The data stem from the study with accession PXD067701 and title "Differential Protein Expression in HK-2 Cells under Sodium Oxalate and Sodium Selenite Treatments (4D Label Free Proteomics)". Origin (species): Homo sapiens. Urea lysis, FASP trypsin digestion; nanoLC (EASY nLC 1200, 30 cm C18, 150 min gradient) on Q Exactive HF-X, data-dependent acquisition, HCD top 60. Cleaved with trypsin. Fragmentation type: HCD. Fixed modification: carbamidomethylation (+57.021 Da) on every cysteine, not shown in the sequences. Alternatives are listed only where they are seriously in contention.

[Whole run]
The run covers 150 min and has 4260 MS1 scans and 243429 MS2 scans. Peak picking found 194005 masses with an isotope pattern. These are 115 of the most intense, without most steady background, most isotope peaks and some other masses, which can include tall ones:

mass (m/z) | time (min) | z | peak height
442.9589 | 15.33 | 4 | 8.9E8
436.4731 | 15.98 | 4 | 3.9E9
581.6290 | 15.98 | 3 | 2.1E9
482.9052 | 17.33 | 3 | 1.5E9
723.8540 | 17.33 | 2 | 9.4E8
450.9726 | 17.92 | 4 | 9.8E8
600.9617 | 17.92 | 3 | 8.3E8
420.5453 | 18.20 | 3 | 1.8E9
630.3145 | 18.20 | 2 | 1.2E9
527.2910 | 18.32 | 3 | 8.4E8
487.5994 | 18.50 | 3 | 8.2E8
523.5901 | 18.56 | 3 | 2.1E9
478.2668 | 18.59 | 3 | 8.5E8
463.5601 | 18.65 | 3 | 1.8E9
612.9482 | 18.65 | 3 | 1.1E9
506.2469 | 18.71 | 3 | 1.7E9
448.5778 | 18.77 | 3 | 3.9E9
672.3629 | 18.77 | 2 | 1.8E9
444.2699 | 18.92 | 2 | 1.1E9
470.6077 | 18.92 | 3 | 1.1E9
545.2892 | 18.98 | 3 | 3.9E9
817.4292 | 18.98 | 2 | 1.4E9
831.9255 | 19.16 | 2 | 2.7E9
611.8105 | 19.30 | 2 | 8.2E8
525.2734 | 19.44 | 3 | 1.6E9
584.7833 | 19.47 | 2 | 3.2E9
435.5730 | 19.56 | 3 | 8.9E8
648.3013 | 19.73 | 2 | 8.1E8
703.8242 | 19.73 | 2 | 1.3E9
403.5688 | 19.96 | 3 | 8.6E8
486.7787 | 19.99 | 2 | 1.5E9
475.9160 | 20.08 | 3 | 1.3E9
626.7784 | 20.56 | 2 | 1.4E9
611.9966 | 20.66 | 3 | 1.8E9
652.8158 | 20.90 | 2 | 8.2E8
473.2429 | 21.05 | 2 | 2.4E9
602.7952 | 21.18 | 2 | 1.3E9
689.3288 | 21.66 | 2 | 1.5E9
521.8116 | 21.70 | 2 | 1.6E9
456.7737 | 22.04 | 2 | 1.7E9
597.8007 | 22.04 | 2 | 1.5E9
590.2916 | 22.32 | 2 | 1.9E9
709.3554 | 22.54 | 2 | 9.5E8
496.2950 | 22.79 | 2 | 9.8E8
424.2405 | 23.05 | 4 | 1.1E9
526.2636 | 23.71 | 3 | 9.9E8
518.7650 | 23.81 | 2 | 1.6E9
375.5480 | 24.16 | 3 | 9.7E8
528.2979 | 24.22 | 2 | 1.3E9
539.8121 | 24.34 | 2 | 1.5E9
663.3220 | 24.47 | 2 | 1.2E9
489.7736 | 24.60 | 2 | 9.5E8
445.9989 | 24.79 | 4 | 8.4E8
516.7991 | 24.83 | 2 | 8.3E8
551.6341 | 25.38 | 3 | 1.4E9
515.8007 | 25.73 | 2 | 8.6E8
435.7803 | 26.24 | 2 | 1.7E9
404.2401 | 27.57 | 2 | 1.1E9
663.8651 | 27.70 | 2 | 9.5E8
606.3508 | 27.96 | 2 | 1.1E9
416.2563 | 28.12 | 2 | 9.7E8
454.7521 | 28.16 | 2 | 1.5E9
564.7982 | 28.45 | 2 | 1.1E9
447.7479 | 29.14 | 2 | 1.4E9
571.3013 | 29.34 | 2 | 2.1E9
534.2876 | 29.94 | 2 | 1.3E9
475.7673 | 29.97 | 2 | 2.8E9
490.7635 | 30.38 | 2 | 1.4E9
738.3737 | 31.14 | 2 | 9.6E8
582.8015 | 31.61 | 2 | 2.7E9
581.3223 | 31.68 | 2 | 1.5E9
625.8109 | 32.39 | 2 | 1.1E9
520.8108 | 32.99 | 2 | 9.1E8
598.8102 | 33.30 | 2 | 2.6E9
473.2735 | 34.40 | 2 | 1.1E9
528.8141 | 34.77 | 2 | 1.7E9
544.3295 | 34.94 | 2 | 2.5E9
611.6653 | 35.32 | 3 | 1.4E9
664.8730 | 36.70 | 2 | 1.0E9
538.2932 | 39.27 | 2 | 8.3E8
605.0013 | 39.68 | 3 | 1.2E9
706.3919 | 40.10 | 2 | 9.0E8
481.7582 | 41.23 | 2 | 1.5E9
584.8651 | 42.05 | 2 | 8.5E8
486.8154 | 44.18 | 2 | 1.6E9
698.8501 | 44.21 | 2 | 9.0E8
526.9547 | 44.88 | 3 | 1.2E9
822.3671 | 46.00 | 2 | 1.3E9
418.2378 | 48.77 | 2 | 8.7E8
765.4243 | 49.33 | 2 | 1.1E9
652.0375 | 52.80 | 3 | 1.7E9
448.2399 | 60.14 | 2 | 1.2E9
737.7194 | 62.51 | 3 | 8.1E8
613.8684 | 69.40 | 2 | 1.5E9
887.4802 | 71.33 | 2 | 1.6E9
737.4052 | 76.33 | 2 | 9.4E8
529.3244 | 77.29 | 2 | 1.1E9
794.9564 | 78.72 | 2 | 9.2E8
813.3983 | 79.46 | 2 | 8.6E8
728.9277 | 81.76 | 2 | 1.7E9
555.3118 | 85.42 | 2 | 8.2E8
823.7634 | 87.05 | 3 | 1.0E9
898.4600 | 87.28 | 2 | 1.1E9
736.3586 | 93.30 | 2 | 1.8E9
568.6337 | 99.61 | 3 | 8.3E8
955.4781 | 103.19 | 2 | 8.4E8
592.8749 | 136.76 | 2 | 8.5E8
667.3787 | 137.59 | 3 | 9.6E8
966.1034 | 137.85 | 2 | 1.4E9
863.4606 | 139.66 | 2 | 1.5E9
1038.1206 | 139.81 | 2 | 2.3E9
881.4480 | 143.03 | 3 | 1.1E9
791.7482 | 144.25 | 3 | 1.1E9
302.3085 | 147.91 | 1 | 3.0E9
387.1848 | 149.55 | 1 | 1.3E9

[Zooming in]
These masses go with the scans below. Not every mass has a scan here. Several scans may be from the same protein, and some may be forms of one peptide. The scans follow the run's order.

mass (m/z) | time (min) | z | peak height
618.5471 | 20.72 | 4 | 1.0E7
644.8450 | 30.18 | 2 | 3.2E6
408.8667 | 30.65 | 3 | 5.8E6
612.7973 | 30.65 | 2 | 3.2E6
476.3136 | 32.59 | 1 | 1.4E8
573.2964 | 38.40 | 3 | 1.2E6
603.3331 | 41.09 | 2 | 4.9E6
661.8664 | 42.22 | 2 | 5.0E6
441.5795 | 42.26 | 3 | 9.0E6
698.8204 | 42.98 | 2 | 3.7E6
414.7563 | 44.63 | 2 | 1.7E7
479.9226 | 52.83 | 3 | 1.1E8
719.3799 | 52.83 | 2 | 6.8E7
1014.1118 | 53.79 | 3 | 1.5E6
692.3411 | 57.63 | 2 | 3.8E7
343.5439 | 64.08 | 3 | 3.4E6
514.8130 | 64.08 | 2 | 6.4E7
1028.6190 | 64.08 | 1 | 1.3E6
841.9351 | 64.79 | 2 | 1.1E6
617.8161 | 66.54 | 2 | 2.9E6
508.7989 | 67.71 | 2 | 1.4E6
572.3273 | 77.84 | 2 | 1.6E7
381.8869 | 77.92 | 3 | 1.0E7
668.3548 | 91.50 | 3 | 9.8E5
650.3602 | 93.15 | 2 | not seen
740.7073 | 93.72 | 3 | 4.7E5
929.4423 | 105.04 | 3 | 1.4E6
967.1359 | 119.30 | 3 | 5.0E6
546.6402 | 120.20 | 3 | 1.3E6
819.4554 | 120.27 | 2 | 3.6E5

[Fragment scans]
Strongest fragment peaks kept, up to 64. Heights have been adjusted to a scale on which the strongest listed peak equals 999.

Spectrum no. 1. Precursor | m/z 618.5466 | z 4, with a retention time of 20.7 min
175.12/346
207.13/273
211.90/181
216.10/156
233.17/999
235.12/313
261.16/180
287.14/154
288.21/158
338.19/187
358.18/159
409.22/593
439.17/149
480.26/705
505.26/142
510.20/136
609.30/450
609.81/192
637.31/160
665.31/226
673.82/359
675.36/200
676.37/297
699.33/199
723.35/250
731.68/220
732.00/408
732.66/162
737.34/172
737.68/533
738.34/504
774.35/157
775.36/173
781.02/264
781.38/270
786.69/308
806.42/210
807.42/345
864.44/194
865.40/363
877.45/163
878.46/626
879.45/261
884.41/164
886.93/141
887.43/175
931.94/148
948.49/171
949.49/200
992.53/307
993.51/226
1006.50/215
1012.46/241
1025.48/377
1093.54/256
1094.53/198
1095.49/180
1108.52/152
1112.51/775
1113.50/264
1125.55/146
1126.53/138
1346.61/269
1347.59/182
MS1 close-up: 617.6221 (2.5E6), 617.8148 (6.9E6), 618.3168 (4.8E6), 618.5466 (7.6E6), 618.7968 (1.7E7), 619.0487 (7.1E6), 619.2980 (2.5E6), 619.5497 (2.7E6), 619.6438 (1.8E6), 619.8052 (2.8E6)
Fragment assignments: 175.12 = y1 +R | 1125.55 = y9 | 737.68 = y19^3+ | 775.36 = y20^3+ +L | 261.16 = b2 +FL | 665.31 = b6 | 1094.53 = b10 | 1346.61 = b12 +DH | 673.82 = b12^2+ | 1108.52 = y9-NH3 | 233.17 = a2 | 637.31 = a6
Assignment: FLGSMEVKSDDHPDVVYETM(ox)R [moderate]; or FLGSMEVKSDDHP(ox)DVVYETMR [very low]
These differ only in where the modification sits.

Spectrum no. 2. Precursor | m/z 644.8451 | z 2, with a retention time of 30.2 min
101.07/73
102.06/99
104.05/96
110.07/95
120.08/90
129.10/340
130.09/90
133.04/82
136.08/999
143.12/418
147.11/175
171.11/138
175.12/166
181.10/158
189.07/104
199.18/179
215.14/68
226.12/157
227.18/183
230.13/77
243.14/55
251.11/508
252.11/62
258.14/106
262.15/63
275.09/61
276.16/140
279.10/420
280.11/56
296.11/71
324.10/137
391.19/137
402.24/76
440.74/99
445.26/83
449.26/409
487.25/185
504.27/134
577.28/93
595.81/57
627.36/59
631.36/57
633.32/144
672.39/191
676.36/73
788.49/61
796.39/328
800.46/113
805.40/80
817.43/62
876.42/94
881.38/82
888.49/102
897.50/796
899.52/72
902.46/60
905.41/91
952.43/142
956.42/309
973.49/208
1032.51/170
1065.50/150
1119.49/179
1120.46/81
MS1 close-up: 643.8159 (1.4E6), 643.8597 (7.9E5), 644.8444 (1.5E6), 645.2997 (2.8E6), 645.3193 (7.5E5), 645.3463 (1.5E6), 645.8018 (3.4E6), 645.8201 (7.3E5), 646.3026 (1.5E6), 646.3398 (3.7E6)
Fragment assignments: 175.12 = y1 +R | 445.26 = y4 +QAA | 672.39 = y6 +NI | 800.46 = y7 +Q | 897.50 = y8 +P | 449.26 = y8^2+ | 279.10 = b2 +DY | 440.74 = y8-NH3^2+ | 251.11 = a2 | 101.07 = immonium Q | 136.08 = immonium Y
Assignment: DYLPQNIQAAR [very high]

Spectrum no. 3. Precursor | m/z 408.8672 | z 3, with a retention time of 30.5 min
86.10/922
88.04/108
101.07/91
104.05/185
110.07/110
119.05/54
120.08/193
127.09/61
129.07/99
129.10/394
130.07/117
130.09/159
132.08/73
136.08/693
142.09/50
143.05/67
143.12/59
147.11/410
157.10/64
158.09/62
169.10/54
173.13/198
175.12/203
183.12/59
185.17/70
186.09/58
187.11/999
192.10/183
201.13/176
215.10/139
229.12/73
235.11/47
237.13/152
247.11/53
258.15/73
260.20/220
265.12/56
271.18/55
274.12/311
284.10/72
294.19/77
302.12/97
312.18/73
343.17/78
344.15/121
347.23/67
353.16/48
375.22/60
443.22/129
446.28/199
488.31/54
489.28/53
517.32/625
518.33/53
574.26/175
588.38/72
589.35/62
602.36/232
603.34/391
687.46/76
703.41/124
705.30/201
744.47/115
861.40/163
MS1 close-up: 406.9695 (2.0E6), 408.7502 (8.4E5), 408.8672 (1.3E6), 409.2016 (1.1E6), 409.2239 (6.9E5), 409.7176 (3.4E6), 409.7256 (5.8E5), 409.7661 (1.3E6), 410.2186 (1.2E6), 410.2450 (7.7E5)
Fragment assignments: 175.12 = y1 +R | 312.18 = y2 +H | 443.22 = y3 +M | 574.26 = y4 +M | 705.30 = y5 +M | 353.16 = y5^2+ | 861.40 = y7 +GV | 265.12 = b2 +YT | 158.09 = y1-NH3 | 247.11 = b2-H2O | 237.13 = a2 | 258.15 = internal TVG | 104.05 = immonium M | 110.07 = immonium H | 136.08 = immonium Y
Assignment: YTVGVMMMHR [very high]

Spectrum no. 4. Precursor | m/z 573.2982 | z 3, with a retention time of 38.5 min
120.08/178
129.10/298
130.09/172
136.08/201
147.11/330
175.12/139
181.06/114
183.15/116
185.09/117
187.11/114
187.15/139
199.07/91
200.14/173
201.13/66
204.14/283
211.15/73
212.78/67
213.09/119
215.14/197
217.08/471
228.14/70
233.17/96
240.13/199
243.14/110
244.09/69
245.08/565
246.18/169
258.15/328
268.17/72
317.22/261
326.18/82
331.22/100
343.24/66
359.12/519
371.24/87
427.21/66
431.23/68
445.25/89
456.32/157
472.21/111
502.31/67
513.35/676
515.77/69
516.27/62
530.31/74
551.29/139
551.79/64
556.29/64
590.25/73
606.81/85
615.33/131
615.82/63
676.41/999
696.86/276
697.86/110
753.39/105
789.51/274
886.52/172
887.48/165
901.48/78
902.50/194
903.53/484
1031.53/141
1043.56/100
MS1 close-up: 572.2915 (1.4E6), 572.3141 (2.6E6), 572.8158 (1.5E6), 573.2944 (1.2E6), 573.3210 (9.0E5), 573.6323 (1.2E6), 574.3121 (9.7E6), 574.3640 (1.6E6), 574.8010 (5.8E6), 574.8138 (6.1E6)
Fragment assignments: 175.12 = y1 +R | 331.22 = y2 +R | 515.77 = y9^2+ | 551.29 = y10^2+ +A | 615.33 = y11^2+ +Q | 696.86 = y12^2+ +Y | 753.39 = y13^2+ +I | 213.09 = b2 +DP | 326.18 = b3 +I | 606.81 = y11-NH3^2+ | 185.09 = a2 | 136.08 = immonium Y
Assignment: DPIYQAGLADDIDRR [high]

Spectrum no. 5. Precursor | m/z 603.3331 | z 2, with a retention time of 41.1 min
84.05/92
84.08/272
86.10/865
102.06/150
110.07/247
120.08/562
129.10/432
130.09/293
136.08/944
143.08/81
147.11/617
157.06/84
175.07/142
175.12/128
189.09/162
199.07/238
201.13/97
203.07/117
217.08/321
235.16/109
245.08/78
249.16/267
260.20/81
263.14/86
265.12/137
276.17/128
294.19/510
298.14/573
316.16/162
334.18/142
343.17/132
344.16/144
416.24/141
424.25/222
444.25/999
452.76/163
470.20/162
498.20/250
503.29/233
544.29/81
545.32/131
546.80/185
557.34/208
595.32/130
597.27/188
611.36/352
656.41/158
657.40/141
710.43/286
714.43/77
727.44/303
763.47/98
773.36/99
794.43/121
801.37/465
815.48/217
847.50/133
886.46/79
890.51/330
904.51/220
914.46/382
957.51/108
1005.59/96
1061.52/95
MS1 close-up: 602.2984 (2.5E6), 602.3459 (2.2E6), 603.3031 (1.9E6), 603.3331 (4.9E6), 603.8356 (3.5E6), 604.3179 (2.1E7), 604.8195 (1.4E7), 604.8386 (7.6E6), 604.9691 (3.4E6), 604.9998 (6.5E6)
Fragment assignments: 147.11 = y1 +K | 444.25 = y4 +PAE | 557.34 = y5 +I | 656.41 = y6 +V | 727.44 = y7 +A | 890.51 = y8 +Y | 217.08 = b2 +DT | 316.16 = b3 +V | 129.10 = y1-H2O | 130.09 = y1-NH3 | 199.07 = b2-H2O | 298.14 = b3-H2O | 189.09 = a2 | 201.13 = internal TV | 263.14 = internal VY | 334.18 = internal VYA | 84.05 = immonium E-H2O | 84.08 = immonium K-NH3 | 86.10 = immonium L/I | 102.06 = immonium E | 136.08 = immonium Y
Assignment: DTVYAVIPAEK [very high]

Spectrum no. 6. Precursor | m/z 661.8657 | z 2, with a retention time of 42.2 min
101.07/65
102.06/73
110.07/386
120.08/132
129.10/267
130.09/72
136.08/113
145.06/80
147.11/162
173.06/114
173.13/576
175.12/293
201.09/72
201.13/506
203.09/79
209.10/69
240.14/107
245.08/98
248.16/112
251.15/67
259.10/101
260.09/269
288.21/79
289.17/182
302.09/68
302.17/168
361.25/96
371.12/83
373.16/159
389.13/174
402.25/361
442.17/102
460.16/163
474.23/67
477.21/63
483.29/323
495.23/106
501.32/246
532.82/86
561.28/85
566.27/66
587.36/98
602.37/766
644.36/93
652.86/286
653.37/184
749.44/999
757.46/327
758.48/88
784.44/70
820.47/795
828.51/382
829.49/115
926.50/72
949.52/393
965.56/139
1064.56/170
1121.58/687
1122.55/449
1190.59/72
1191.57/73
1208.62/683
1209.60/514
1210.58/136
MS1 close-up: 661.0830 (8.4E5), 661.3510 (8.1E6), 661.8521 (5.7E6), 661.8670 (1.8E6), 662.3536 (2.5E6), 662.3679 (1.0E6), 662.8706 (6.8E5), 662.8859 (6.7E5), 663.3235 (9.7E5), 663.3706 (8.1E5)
Fragment assignments: 175.12 = y1 +R | 288.21 = y2 +L | 587.36 = y5 +GEL | 757.46 = y7 +GL | 828.51 = y8 +A | 965.56 = y9 +H | 483.29 = y9^2+ | 532.82 = y10^2+ +V | 259.10 = b2 +EE | 495.23 = b4 +VH | 566.27 = b5 +A | 477.21 = b4-H2O | 102.06 = a1 | 652.86 = p-H2O^2+ | 110.07 = immonium H
Assignment: EEVHAGLGELLR [very high]

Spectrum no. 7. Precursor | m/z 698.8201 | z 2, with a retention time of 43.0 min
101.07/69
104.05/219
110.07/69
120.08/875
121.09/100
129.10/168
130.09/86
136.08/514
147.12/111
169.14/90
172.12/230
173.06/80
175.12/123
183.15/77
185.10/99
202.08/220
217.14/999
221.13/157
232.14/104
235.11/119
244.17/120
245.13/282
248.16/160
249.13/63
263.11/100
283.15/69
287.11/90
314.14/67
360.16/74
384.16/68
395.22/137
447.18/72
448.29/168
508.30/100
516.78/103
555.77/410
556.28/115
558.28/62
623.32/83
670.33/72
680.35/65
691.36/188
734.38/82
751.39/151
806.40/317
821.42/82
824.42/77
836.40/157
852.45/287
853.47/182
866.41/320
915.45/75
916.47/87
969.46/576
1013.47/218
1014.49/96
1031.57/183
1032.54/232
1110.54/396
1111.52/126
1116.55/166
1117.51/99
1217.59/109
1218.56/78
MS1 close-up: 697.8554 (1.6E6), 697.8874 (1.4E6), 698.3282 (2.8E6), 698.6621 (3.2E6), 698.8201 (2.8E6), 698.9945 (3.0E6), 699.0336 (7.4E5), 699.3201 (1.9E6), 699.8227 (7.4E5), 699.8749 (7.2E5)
Fragment assignments: 175.12 = y1 +R | 232.14 = y2 +G | 508.30 = y4 +IY | 623.32 = y5 +D | 751.39 = y6 +Q | 866.41 = y7 +D | 1110.54 = y9 +PF | 555.77 = y9^2+ | 173.06 = b2 +DG | 287.11 = b3 +N | 360.16 = internal PFD | 101.07 = immonium Q | 120.08 = immonium F | 136.08 = immonium Y | 121.09 = immonium F iso1
Assignment: DGNPFDQDIYGR [very high]

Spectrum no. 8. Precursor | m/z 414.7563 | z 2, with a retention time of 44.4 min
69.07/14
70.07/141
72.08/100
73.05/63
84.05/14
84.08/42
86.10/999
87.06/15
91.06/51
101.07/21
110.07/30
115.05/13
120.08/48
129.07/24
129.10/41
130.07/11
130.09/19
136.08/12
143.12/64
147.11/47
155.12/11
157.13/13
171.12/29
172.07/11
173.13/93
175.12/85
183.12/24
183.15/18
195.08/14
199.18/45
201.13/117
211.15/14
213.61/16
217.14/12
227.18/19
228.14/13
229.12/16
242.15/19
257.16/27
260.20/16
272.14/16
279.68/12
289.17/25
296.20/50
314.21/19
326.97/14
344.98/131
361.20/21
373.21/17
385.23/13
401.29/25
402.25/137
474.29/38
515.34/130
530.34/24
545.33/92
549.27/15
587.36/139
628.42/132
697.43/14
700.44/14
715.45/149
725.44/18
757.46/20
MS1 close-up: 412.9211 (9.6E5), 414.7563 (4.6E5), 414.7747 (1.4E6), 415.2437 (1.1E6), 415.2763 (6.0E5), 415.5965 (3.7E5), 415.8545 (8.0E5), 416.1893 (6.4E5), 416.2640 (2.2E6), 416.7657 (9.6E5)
Fragment assignments: 175.12 = y1 +R | 401.29 = y3 +LL | 530.34 = y4 +E | 587.36 = y5 +G | 700.44 = y6 +L | 129.07 = b2 +AG | 242.15 = b3 +L | 101.07 = a2 | 228.14 = internal GLG | 84.05 = immonium E-H2O | 86.10 = immonium L/I
Assignment: AGLGELLR [high]

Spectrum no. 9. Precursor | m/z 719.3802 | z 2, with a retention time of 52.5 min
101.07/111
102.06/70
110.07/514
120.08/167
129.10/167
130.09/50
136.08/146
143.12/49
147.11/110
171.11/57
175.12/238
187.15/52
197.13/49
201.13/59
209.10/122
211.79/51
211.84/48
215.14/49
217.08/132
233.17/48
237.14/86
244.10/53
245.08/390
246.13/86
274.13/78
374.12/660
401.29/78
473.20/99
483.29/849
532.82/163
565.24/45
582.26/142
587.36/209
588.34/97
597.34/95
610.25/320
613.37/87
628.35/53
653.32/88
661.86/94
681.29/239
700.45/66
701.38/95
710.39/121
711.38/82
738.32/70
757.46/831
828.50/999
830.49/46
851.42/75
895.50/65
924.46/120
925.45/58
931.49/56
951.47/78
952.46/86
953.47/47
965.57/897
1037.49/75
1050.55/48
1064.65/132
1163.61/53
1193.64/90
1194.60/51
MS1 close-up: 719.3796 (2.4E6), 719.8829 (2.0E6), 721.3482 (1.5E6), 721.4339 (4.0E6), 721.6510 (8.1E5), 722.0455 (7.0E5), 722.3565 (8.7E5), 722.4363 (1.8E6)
Relative to scan 6, this peptide measures about 115.03 Da heavier. The peaks in common include that scan's y1, y5, y7, y8, y9, y9^2+ and y10^2+. Shifted by that mass: scan 6's b2 to 374.12 (b3 here), b4 to 610.25 (b5 here), b5 to 681.29 (b6 here).
Fragment assignments: 175.12 = y1 +R | 401.29 = y3 +LL | 587.36 = y5 +GE | 700.45 = y6 +L | 757.46 = y7 +G | 828.50 = y8 +A | 965.57 = y9 +H | 483.29 = y9^2+ | 1064.65 = y10 +V | 532.82 = y10^2+ | 597.34 = y11^2+ +E | 661.86 = y12^2+ +E | 245.08 = b2 +DE | 374.12 = b3 +E | 473.20 = b4 +V | 610.25 = b5 +H | 681.29 = b6 +A | 738.32 = b7 +G | 588.34 = y11-H2O^2+ | 217.08 = a2 | 582.26 = a5 | 143.12 = internal GL-CO | 171.11 = internal GL | 209.10 = internal HA | 237.14 = internal VH | 102.06 = immonium E | 110.07 = immonium H
Assignment: DEEVHAGLGELLR [very high]

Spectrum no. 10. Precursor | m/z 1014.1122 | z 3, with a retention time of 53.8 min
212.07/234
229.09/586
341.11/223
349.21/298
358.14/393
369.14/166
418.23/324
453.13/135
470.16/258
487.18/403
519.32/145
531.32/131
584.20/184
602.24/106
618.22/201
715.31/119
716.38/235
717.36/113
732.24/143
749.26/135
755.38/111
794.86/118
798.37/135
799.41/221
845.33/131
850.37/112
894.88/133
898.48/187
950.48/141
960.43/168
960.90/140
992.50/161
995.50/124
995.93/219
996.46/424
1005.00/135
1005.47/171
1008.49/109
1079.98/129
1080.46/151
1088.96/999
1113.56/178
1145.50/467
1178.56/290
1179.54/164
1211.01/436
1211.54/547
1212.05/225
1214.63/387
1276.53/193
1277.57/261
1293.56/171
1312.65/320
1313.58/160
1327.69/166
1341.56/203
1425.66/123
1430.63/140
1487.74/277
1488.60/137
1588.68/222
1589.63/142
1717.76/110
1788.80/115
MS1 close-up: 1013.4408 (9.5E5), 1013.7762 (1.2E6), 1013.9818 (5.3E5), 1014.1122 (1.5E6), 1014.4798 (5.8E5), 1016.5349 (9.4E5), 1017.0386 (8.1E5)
Fragment assignments: 349.21 = y3 +TTK | 519.32 = y5 +GI | 992.50 = y9 | 1178.56 = y11 +GE | 1293.56 = y12 +D | 1430.63 = y13 +H | 1588.68 = y15 +TG | 794.86 = y15^2+ | 1717.76 = y16 +E | 1788.80 = y17 +A | 960.43 = y18^2+ +M | 995.93 = y19^2+ +A | 1088.96 = y21^2+ +GE | 1145.50 = y22^2+ +I | 1211.01 = y23^2+ +M | 1276.53 = y24^2+ +M | 229.09 = b2 +NN | 358.14 = b3 +E | 487.18 = b4 +E | 618.22 = b5 +M | 749.26 = b6 +M | 850.37 = y16-H2O^2+ | 1079.98 = y21-H2O^2+ | 1080.46 = y21-NH3^2+ | 212.07 = b2-NH3 | 341.11 = b3-NH3 | 470.16 = b4-NH3 | 732.24 = b6-NH3 | 845.33 = b7-NH3
Assignment: NNEEMMIGEAMAETGHDGETENEGITTK selected as M+2 [very high]

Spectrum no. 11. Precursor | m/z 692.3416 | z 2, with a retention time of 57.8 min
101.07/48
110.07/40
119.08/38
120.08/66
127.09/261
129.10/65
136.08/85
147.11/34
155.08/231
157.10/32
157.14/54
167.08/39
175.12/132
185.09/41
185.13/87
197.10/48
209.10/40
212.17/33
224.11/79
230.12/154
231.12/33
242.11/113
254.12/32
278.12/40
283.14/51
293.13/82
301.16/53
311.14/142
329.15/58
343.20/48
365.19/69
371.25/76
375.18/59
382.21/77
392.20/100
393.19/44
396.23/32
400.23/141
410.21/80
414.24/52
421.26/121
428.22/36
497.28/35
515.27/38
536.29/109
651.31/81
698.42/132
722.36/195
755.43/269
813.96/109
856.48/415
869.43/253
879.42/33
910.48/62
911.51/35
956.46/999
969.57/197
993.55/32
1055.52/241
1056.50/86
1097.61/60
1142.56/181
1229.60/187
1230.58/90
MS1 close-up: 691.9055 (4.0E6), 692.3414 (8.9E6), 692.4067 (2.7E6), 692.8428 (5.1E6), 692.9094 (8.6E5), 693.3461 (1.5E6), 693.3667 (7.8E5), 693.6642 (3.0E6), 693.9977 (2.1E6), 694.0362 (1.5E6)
Fragment assignments: 175.12 = y1 +R | 421.26 = y3 +FV | 536.29 = y4 +D | 651.31 = y5 +D | 722.36 = y6 +A | 869.43 = y7 +F | 956.46 = y8 +S | 1055.52 = y9 +V | 1142.56 = y10 +S | 1229.60 = y11 +S | 155.08 = b2 +GP | 242.11 = b3 +S | 329.15 = b4 +S | 428.22 = b5 +V | 224.11 = b3-H2O | 311.14 = b4-H2O | 410.21 = b5-H2O | 127.09 = a2 | 301.16 = a4 | 400.23 = a5 | 157.10 = internal PS-CO | 167.08 = internal PS-H2O | 185.09 = internal PS | 120.08 = immonium F
Assignment: GPSSVSFADDFVR [very high]

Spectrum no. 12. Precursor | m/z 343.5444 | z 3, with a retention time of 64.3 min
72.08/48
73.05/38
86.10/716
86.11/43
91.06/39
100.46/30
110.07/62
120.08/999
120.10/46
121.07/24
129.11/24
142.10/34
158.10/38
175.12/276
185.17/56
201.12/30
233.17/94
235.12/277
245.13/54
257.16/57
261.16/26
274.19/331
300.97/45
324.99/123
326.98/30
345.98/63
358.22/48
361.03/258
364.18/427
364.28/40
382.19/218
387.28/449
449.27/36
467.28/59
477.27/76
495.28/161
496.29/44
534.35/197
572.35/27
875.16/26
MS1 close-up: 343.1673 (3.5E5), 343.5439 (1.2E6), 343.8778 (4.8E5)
Fragment assignments: 175.12 = y1 +R | 274.19 = y2 +V | 387.28 = y3 +L | 534.35 = y4 +F | 235.12 = b2 +HP | 382.19 = b3 +F | 495.28 = b4 +I | 158.10 = y1-NH3 | 257.16 = y2-NH3 | 364.18 = b3-H2O | 477.27 = b4-H2O | 233.17 = internal FI-CO | 245.13 = internal PF | 261.16 = internal FI | 358.22 = internal PFI | 72.08 = immonium V | 86.10 = immonium L/I | 110.07 = immonium H | 120.08 = immonium F
Assignment: HPFIFLVR [very high]

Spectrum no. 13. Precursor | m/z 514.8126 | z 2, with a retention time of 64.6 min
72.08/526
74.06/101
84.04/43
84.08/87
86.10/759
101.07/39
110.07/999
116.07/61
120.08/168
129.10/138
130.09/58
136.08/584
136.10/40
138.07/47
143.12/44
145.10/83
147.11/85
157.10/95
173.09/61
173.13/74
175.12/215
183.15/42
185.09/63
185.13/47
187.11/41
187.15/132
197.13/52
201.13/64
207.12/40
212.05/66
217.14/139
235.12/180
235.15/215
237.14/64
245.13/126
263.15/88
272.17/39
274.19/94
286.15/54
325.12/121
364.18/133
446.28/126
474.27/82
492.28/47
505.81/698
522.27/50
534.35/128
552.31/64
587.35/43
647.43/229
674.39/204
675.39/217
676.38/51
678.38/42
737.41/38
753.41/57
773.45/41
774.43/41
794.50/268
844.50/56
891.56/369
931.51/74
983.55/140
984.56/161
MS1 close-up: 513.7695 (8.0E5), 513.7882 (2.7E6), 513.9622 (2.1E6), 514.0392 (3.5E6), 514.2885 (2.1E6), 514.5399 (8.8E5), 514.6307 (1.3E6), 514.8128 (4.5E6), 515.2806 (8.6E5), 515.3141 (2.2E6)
Same neutral mass as scan 12, in a different charge state and at about the same time. Recurring here: that scan's b2, y1, y2 and y4.
Fragment assignments: 175.12 = y1 +R | 274.19 = y2 +V | 534.35 = y4 +FL | 647.43 = y5 +I | 794.50 = y6 +F | 891.56 = y7 +P | 446.28 = y7^2+ | 235.12 = b2 +HP | 364.18 = b3-H2O | 505.81 = p-H2O^2+ | 217.14 = internal PF-CO | 245.13 = internal PF | 72.08 = immonium V | 86.10 = immonium L/I | 110.07 = immonium H | 120.08 = immonium F
Assignment: HPFIFLVR [very high]

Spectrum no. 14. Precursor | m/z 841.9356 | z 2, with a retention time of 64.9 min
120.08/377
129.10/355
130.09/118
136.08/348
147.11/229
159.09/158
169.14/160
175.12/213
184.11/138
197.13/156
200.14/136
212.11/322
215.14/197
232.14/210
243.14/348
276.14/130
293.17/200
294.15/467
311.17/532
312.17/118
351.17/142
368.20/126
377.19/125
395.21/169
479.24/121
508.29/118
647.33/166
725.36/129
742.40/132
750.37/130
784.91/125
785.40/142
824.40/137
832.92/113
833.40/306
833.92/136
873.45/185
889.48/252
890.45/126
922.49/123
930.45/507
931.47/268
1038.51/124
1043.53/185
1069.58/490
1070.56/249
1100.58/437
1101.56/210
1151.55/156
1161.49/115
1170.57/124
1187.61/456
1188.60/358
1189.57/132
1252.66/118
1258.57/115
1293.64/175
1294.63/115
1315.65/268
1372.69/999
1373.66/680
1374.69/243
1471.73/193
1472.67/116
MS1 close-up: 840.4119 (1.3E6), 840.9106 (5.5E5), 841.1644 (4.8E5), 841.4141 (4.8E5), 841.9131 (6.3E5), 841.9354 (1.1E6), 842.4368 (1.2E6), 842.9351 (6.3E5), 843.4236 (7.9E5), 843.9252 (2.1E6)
Fragment assignments: 175.12 = y1 +R | 232.14 = y2 +G | 395.21 = y3 +Y | 508.29 = y4 +L | 742.40 = y6 +AY | 873.45 = y7 +M | 930.45 = y8 +G | 1043.53 = y9 +L | 1100.58 = y10 +G | 1187.61 = y11 +S | 1315.65 = y12 +Q | 1372.69 = y13 +G | 1471.73 = y14 +V | 784.91 = y15^2+ +P | 212.11 = b2 +NP | 311.17 = b3 +V | 368.20 = b4 +G | 725.36 = y6-NH3 | 1170.57 = y11-NH3 | 293.17 = b3-H2O | 294.15 = b3-NH3 | 351.17 = b4-NH3 | 479.24 = b5-NH3 | 184.11 = a2 | 832.92 = p-H2O^2+ | 833.40 = p-NH3^2+ | 136.08 = immonium Y
Assignment: NPVGQSGLGMAYLYGR [very high]

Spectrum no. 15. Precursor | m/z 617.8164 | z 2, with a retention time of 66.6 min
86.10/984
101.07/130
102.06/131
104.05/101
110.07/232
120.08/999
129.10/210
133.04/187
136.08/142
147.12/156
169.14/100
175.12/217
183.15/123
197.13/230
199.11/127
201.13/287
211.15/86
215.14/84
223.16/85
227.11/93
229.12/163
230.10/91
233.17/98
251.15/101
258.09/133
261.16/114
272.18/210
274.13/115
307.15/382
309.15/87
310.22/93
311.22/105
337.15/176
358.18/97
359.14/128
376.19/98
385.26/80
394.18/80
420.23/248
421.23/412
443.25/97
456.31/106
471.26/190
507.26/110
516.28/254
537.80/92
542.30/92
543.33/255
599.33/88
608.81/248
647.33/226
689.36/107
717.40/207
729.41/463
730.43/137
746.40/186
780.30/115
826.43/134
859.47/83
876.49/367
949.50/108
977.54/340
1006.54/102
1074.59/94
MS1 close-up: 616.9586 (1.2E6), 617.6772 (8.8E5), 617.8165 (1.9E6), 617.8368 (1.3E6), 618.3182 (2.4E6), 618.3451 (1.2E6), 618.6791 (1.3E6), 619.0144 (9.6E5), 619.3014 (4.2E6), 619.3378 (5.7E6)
Fragment assignments: 175.12 = y1 +R | 272.18 = y2 +P | 385.26 = y3 +L | 456.31 = y4 +A | 729.41 = y6 +LC | 876.49 = y7 +F | 977.54 = y8 +T | 1074.59 = y9 +P | 537.80 = y9^2+ | 258.09 = b2 +CP | 359.14 = b3 +T | 859.47 = y7-NH3 | 133.04 = a1 | 230.10 = a2 | 608.81 = p-H2O^2+ | 86.10 = immonium L/I | 120.08 = immonium F
Assignment: CPTFLCALPR [very high]

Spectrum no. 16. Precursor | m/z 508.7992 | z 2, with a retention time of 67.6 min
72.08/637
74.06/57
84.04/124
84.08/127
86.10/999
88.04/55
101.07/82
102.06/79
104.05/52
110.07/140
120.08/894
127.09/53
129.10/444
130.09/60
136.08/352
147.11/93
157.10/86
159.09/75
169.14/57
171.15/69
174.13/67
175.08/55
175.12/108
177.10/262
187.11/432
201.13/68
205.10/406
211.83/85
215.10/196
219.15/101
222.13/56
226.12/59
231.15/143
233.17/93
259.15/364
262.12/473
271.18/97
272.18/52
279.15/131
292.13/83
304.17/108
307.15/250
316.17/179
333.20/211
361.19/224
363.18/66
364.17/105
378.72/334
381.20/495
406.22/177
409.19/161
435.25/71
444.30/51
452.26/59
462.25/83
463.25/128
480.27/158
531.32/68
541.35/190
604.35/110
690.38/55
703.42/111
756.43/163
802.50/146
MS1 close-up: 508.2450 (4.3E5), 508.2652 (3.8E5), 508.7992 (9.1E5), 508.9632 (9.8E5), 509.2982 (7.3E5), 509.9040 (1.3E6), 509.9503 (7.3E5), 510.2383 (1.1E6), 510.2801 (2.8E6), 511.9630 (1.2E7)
Fragment assignments: 147.11 = y1 +K | 333.20 = y2 +W | 604.35 = y5 +SAI | 703.42 = y6 +V | 802.50 = y7 +V | 215.10 = b2 +DV | 129.10 = y1-H2O | 130.09 = y1-NH3 | 316.17 = y2-NH3 | 88.04 = a1 | 187.11 = a2 | 72.08 = immonium V | 84.08 = immonium K-NH3 | 86.10 = immonium L/I | 159.09 = immonium W
Assignment: DVVVSAIWK [moderate]

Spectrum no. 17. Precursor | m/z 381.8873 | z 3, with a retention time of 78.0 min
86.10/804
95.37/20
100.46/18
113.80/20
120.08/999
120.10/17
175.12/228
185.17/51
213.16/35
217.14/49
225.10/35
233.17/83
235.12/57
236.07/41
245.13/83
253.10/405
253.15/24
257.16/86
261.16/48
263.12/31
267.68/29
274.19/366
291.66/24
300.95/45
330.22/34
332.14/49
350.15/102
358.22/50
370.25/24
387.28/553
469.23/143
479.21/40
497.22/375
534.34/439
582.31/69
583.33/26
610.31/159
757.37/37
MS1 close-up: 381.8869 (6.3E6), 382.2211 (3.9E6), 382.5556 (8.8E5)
Relative to scan 12, this peptide measures about 115.03 Da heavier. Shared peaks include scan 12's y1, y2, y3 and y4. Shifted by that mass: that scan's b2 to 350.15 (b3 here), b3 to 497.22 (b4 here), b4 to 610.31 (b5 here).
Fragment assignments: 175.12 = y1 +R | 274.19 = y2 +V | 387.28 = y3 +L | 534.34 = y4 +F | 267.68 = y4^2+ | 253.10 = b2 +DH | 350.15 = b3 +P | 497.22 = b4 +F | 610.31 = b5 +I | 757.37 = b6 +F | 257.16 = y2-NH3 | 370.25 = y3-NH3 | 332.14 = b3-H2O | 479.21 = b4-H2O | 225.10 = a2 | 469.23 = a4 | 582.31 = a5 | 185.17 = internal LV-CO | 213.16 = internal LV | 217.14 = internal PF-CO | 233.17 = internal FI-CO | 245.13 = internal PF | 261.16 = internal FI | 86.10 = immonium L/I | 120.08 = immonium F
Assignment: DHPFIFLVR [very high]

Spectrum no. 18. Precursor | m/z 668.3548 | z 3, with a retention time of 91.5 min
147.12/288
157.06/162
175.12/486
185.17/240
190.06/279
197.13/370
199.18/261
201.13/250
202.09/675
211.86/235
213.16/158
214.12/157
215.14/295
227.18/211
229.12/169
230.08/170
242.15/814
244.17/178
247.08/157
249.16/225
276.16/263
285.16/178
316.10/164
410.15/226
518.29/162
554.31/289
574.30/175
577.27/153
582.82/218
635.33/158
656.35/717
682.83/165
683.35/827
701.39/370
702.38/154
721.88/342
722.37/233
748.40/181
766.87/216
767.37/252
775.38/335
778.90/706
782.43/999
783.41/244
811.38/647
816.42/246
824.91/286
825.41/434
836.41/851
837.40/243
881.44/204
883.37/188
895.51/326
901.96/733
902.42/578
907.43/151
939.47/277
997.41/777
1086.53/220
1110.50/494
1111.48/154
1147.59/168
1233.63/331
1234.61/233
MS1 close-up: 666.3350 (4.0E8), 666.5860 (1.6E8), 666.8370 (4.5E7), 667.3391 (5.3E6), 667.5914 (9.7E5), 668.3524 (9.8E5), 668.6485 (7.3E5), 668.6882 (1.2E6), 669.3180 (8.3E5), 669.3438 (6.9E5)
Fragment assignments: 147.12 = y1 +K | 577.27 = y4 +WDE | 811.38 = y6 +PH | 939.47 = y7 +K | 1086.53 = y8 +F | 1233.63 = y9 +F | 682.83 = y10^2+ +M | 775.38 = y12^2+ +NA | 824.91 = y13^2+ +V | 881.44 = y14^2+ +L | 242.15 = b3 +GAL | 766.87 = y12-NH3^2+ | 767.37 = y12-NH3^2+ iso1 | 825.41 = y13^2+ iso1
Assignment: GALLVNAMFFKPHWDEK [very high]

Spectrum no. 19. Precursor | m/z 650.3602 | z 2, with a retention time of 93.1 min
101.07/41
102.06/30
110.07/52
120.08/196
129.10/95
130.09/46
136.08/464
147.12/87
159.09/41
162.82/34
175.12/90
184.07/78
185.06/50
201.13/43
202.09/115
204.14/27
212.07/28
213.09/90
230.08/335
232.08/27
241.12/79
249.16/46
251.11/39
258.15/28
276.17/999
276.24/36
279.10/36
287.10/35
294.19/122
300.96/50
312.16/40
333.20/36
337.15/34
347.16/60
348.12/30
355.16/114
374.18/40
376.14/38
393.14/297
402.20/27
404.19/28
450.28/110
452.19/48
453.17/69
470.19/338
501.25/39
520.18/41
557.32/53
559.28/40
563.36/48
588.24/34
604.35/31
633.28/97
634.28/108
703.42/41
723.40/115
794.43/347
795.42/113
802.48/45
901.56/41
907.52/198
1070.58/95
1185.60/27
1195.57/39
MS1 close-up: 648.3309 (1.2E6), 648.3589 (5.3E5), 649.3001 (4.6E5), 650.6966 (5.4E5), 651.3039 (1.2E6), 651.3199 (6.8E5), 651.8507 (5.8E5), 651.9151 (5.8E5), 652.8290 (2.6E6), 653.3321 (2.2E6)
Fragment assignments: 147.12 = y1 +K | 333.20 = y2 +W | 604.35 = y5 +SAI | 703.42 = y6 +V | 802.48 = y7 +V | 901.56 = y8 +V | 557.32 = y10^2+ +PD | 129.10 = y1-H2O | 130.09 = y1-NH3 | 159.09 = immonium W
Assignment: DAPDVVVSAIWK [high]

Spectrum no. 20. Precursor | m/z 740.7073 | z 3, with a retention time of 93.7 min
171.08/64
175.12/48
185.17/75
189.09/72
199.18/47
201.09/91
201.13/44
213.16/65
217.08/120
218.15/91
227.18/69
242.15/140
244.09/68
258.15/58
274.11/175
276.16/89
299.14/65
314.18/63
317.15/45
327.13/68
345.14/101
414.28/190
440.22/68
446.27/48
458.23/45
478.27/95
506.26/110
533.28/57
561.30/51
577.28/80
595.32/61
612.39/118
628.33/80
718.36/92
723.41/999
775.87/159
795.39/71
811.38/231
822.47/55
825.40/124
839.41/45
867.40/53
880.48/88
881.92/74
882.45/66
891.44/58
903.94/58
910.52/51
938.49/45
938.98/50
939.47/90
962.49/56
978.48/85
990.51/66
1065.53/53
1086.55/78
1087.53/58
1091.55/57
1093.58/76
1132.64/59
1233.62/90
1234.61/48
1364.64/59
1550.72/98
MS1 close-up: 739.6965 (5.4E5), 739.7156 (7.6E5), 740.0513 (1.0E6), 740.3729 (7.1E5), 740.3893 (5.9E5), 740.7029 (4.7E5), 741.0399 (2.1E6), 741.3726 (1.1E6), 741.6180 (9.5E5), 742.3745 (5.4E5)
Against scan 18, the neutral mass is about 217.06 Da heavier. Shared peaks include that scan's y6, y7, y8 and y9.
Fragment assignments: 276.16 = y2 +EK | 811.38 = y6 | 939.47 = y7 +K | 1086.55 = y8 +F | 1233.62 = y9 +F | 1364.64 = y10 +M | 718.36 = y11^2+ +A | 1550.72 = y12 +N(deam) | 775.87 = y12^2+ | 825.40 = y13^2+ +V | 938.49 = y15^2+ +LL | 217.08 = b2 +TD | 274.11 = b3 +G | 345.14 = b4 +A | 458.23 = b5 +L | 258.15 = y2-H2O | 327.13 = b4-H2O | 440.22 = b5-H2O | 839.41 = b9-NH3 | 189.09 = a2 | 317.15 = a4 | 242.15 = internal GAL | 244.09 = internal DGA
Assignment: TDGALLVN(deam)AMFFKPHWDEK [very high]

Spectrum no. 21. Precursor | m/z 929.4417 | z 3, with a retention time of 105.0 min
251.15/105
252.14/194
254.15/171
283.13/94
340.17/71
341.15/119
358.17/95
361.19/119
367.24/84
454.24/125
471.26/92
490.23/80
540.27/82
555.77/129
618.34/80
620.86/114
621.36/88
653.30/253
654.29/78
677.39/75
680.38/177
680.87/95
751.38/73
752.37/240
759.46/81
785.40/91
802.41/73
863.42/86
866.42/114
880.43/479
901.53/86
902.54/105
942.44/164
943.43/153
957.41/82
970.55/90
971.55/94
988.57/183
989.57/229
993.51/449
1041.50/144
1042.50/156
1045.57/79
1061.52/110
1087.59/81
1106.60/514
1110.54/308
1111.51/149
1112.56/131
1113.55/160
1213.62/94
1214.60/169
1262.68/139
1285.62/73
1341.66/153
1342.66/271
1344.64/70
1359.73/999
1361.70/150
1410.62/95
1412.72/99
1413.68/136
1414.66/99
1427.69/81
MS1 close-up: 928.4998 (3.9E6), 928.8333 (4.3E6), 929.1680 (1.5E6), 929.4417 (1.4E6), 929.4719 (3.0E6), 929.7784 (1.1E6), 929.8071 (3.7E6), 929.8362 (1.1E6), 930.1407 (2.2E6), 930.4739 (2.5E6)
Relative to scan 7, the neutral mass is about 1389.68 Da heavier. Shared peaks include that scan's y6, y7, y9 and y9^2+.
Fragment assignments: 751.38 = y6 | 866.42 = y7 +D | 1110.54 = y9 +PF | 555.77 = y9^2+ | 785.40 = b8 | 1061.52 = b10 +FE
Assignment: ASVFHATAFELDTDGNPFDQDIYGR [low]

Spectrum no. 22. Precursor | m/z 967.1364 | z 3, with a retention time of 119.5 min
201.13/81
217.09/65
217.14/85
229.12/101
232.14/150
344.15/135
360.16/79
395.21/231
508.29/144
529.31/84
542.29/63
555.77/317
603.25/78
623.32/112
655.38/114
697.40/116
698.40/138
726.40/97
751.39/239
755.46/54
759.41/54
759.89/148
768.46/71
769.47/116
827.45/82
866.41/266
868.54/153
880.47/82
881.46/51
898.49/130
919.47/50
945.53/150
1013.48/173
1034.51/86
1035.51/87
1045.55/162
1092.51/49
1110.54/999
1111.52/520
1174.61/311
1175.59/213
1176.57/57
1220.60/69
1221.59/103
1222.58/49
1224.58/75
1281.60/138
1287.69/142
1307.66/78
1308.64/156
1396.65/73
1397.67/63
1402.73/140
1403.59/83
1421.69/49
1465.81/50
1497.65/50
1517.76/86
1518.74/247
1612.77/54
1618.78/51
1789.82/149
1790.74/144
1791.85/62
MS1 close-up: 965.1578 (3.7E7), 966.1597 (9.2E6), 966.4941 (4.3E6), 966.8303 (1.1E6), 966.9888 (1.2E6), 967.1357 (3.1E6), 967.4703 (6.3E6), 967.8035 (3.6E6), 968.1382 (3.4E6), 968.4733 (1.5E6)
Relative to scan 7, the neutral mass is about 1502.76 Da heavier. The peaks in common include scan 7's y2, y4, y5, y6, y7, y9 and y9^2+.
Fragment assignments: 232.14 = y2 +GR | 395.21 = y3 +Y | 508.29 = y4 +I | 623.32 = y5 +D | 751.39 = y6 +Q | 866.41 = y7 +D | 1013.48 = y8 +F | 1110.54 = y9 +P | 555.77 = y9^2+ | 1224.58 = y10 +N | 1281.60 = y11 +G | 726.40 = b7 | 827.45 = b8 +T | 898.49 = b9 +A | 1045.55 = b10 +F | 1174.61 = b11 +E | 1287.69 = b12 +L | 1402.73 = b13 +D | 1092.51 = y9-H2O | 880.47 = b9-H2O | 201.13 = internal LD-CO | 217.09 = internal DT | 229.12 = internal LD | 360.16 = internal PFD | 603.25 = internal PFDQD
Assignment: LASVFHATAFELDTDGNPFDQDIYGR [very high]

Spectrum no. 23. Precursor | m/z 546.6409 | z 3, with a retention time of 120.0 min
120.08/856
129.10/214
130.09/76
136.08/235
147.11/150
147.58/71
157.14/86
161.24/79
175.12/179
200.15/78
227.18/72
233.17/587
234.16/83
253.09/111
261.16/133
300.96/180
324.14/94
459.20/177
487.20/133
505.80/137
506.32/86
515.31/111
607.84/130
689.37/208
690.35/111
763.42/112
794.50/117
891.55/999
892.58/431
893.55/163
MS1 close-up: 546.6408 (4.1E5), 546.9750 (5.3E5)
Compared with scan 13, this peptide measures about 609.29 Da heavier. Shared peaks include scan 13's y1, y6 and y7.
Fragment assignments: 175.12 = y1 +R | 794.50 = y6 | 891.55 = y7 +P | 607.84 = y10^2+ +ADH | 689.37 = y11^2+ +Y | 261.16 = b2 +LF | 233.17 = a2 | 253.09 = internal DH | 487.20 = internal YADH | 120.08 = immonium F | 136.08 = immonium Y
Assignment: LFYADHPFIFLVR [high]

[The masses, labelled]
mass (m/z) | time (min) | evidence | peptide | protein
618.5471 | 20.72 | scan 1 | FLGSMEVKSDDHPDVVYETM(ox)R (site uncertain) | APPL1
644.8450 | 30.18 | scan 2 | DYLPQNIQAAR | SEL1L
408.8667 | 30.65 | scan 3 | YTVGVMMMHR | SERPINH1
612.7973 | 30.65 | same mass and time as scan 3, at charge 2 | YTVGVMMMHR | SERPINH1
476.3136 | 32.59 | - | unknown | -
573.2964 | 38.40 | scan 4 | DPIYQAGLADDIDRR | RIF1
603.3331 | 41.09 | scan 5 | DTVYAVIPAEK | ATPAF1
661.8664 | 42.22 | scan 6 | EEVHAGLGELLR | SERPINH1
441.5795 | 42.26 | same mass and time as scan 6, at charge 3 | EEVHAGLGELLR | SERPINH1
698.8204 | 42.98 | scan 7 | DGNPFDQDIYGR | SERPINH1
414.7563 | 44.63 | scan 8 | AGLGELLR | SERPINH1
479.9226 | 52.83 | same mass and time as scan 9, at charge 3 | DEEVHAGLGELLR | SERPINH1
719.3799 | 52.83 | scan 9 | DEEVHAGLGELLR | SERPINH1
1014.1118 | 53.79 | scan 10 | NNEEMMIGEAMAETGHDGETENEGITTK selected as M+2 | RIF1
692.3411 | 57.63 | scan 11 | GPSSVSFADDFVR | SERPINH1
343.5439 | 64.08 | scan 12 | HPFIFLVR | SERPINH1
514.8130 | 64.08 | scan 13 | HPFIFLVR | SERPINH1
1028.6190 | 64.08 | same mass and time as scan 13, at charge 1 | HPFIFLVR | SERPINH1
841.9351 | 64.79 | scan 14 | NPVGQSGLGMAYLYGR | SEL1L
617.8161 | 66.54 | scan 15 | CPTFLCALPR | ATPAF1
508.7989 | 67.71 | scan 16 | DVVVSAIWK (uncertain) | RIF1, if the peptide is right
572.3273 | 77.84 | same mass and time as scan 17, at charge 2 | DHPFIFLVR | SERPINH1
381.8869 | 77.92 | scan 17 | DHPFIFLVR | SERPINH1
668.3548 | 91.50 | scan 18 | GALLVNAMFFKPHWDEK | SERPINH1
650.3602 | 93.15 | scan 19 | DAPDVVVSAIWK | RIF1
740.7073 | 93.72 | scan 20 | TDGALLVN(deam)AMFFKPHWDEK | SERPINH1
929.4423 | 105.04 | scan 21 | ASVFHATAFELDTDGNPFDQDIYGR (uncertain) | SERPINH1, if the peptide is right
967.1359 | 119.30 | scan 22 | LASVFHATAFELDTDGNPFDQDIYGR | SERPINH1
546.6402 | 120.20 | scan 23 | LFYADHPFIFLVR | SERPINH1
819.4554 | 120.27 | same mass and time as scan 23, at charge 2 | LFYADHPFIFLVR | SERPINH1

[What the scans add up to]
- Scans 2 and 14: 2 peptides of Protein sel-1 homolog 1 (SEL1L, Q9UBV2). These scans cover residues 233-243 and 446-461 of its 794 residues.
- Scans 3, 6, 7, 8, 9, 11, 12, 13, 17, 18, 20, 22 and 23: 12 peptides of Serpin H1 (SERPINH1, P50454). These scans cover residues 104-116, 136-148, 195-213, 230-239, 348-373 and 381-393 of its 418 residues. Scan 21 may belong here too.
- Scans 4, 10 and 19: 3 peptides of Telomere-associated protein RIF1 (RIF1, Q5UIP0). These scans cover residues 492-503, 2020-2047 and 2208-2222 of its 2472 residues. Scan 16 may belong here too.
- Scans 5 and 15: 2 peptides of ATP synthase mitochondrial F1 complex assembly factor 1 (ATPAF1, Q5TC12). These scans cover residues 173-183 and 194-203 of its 328 residues.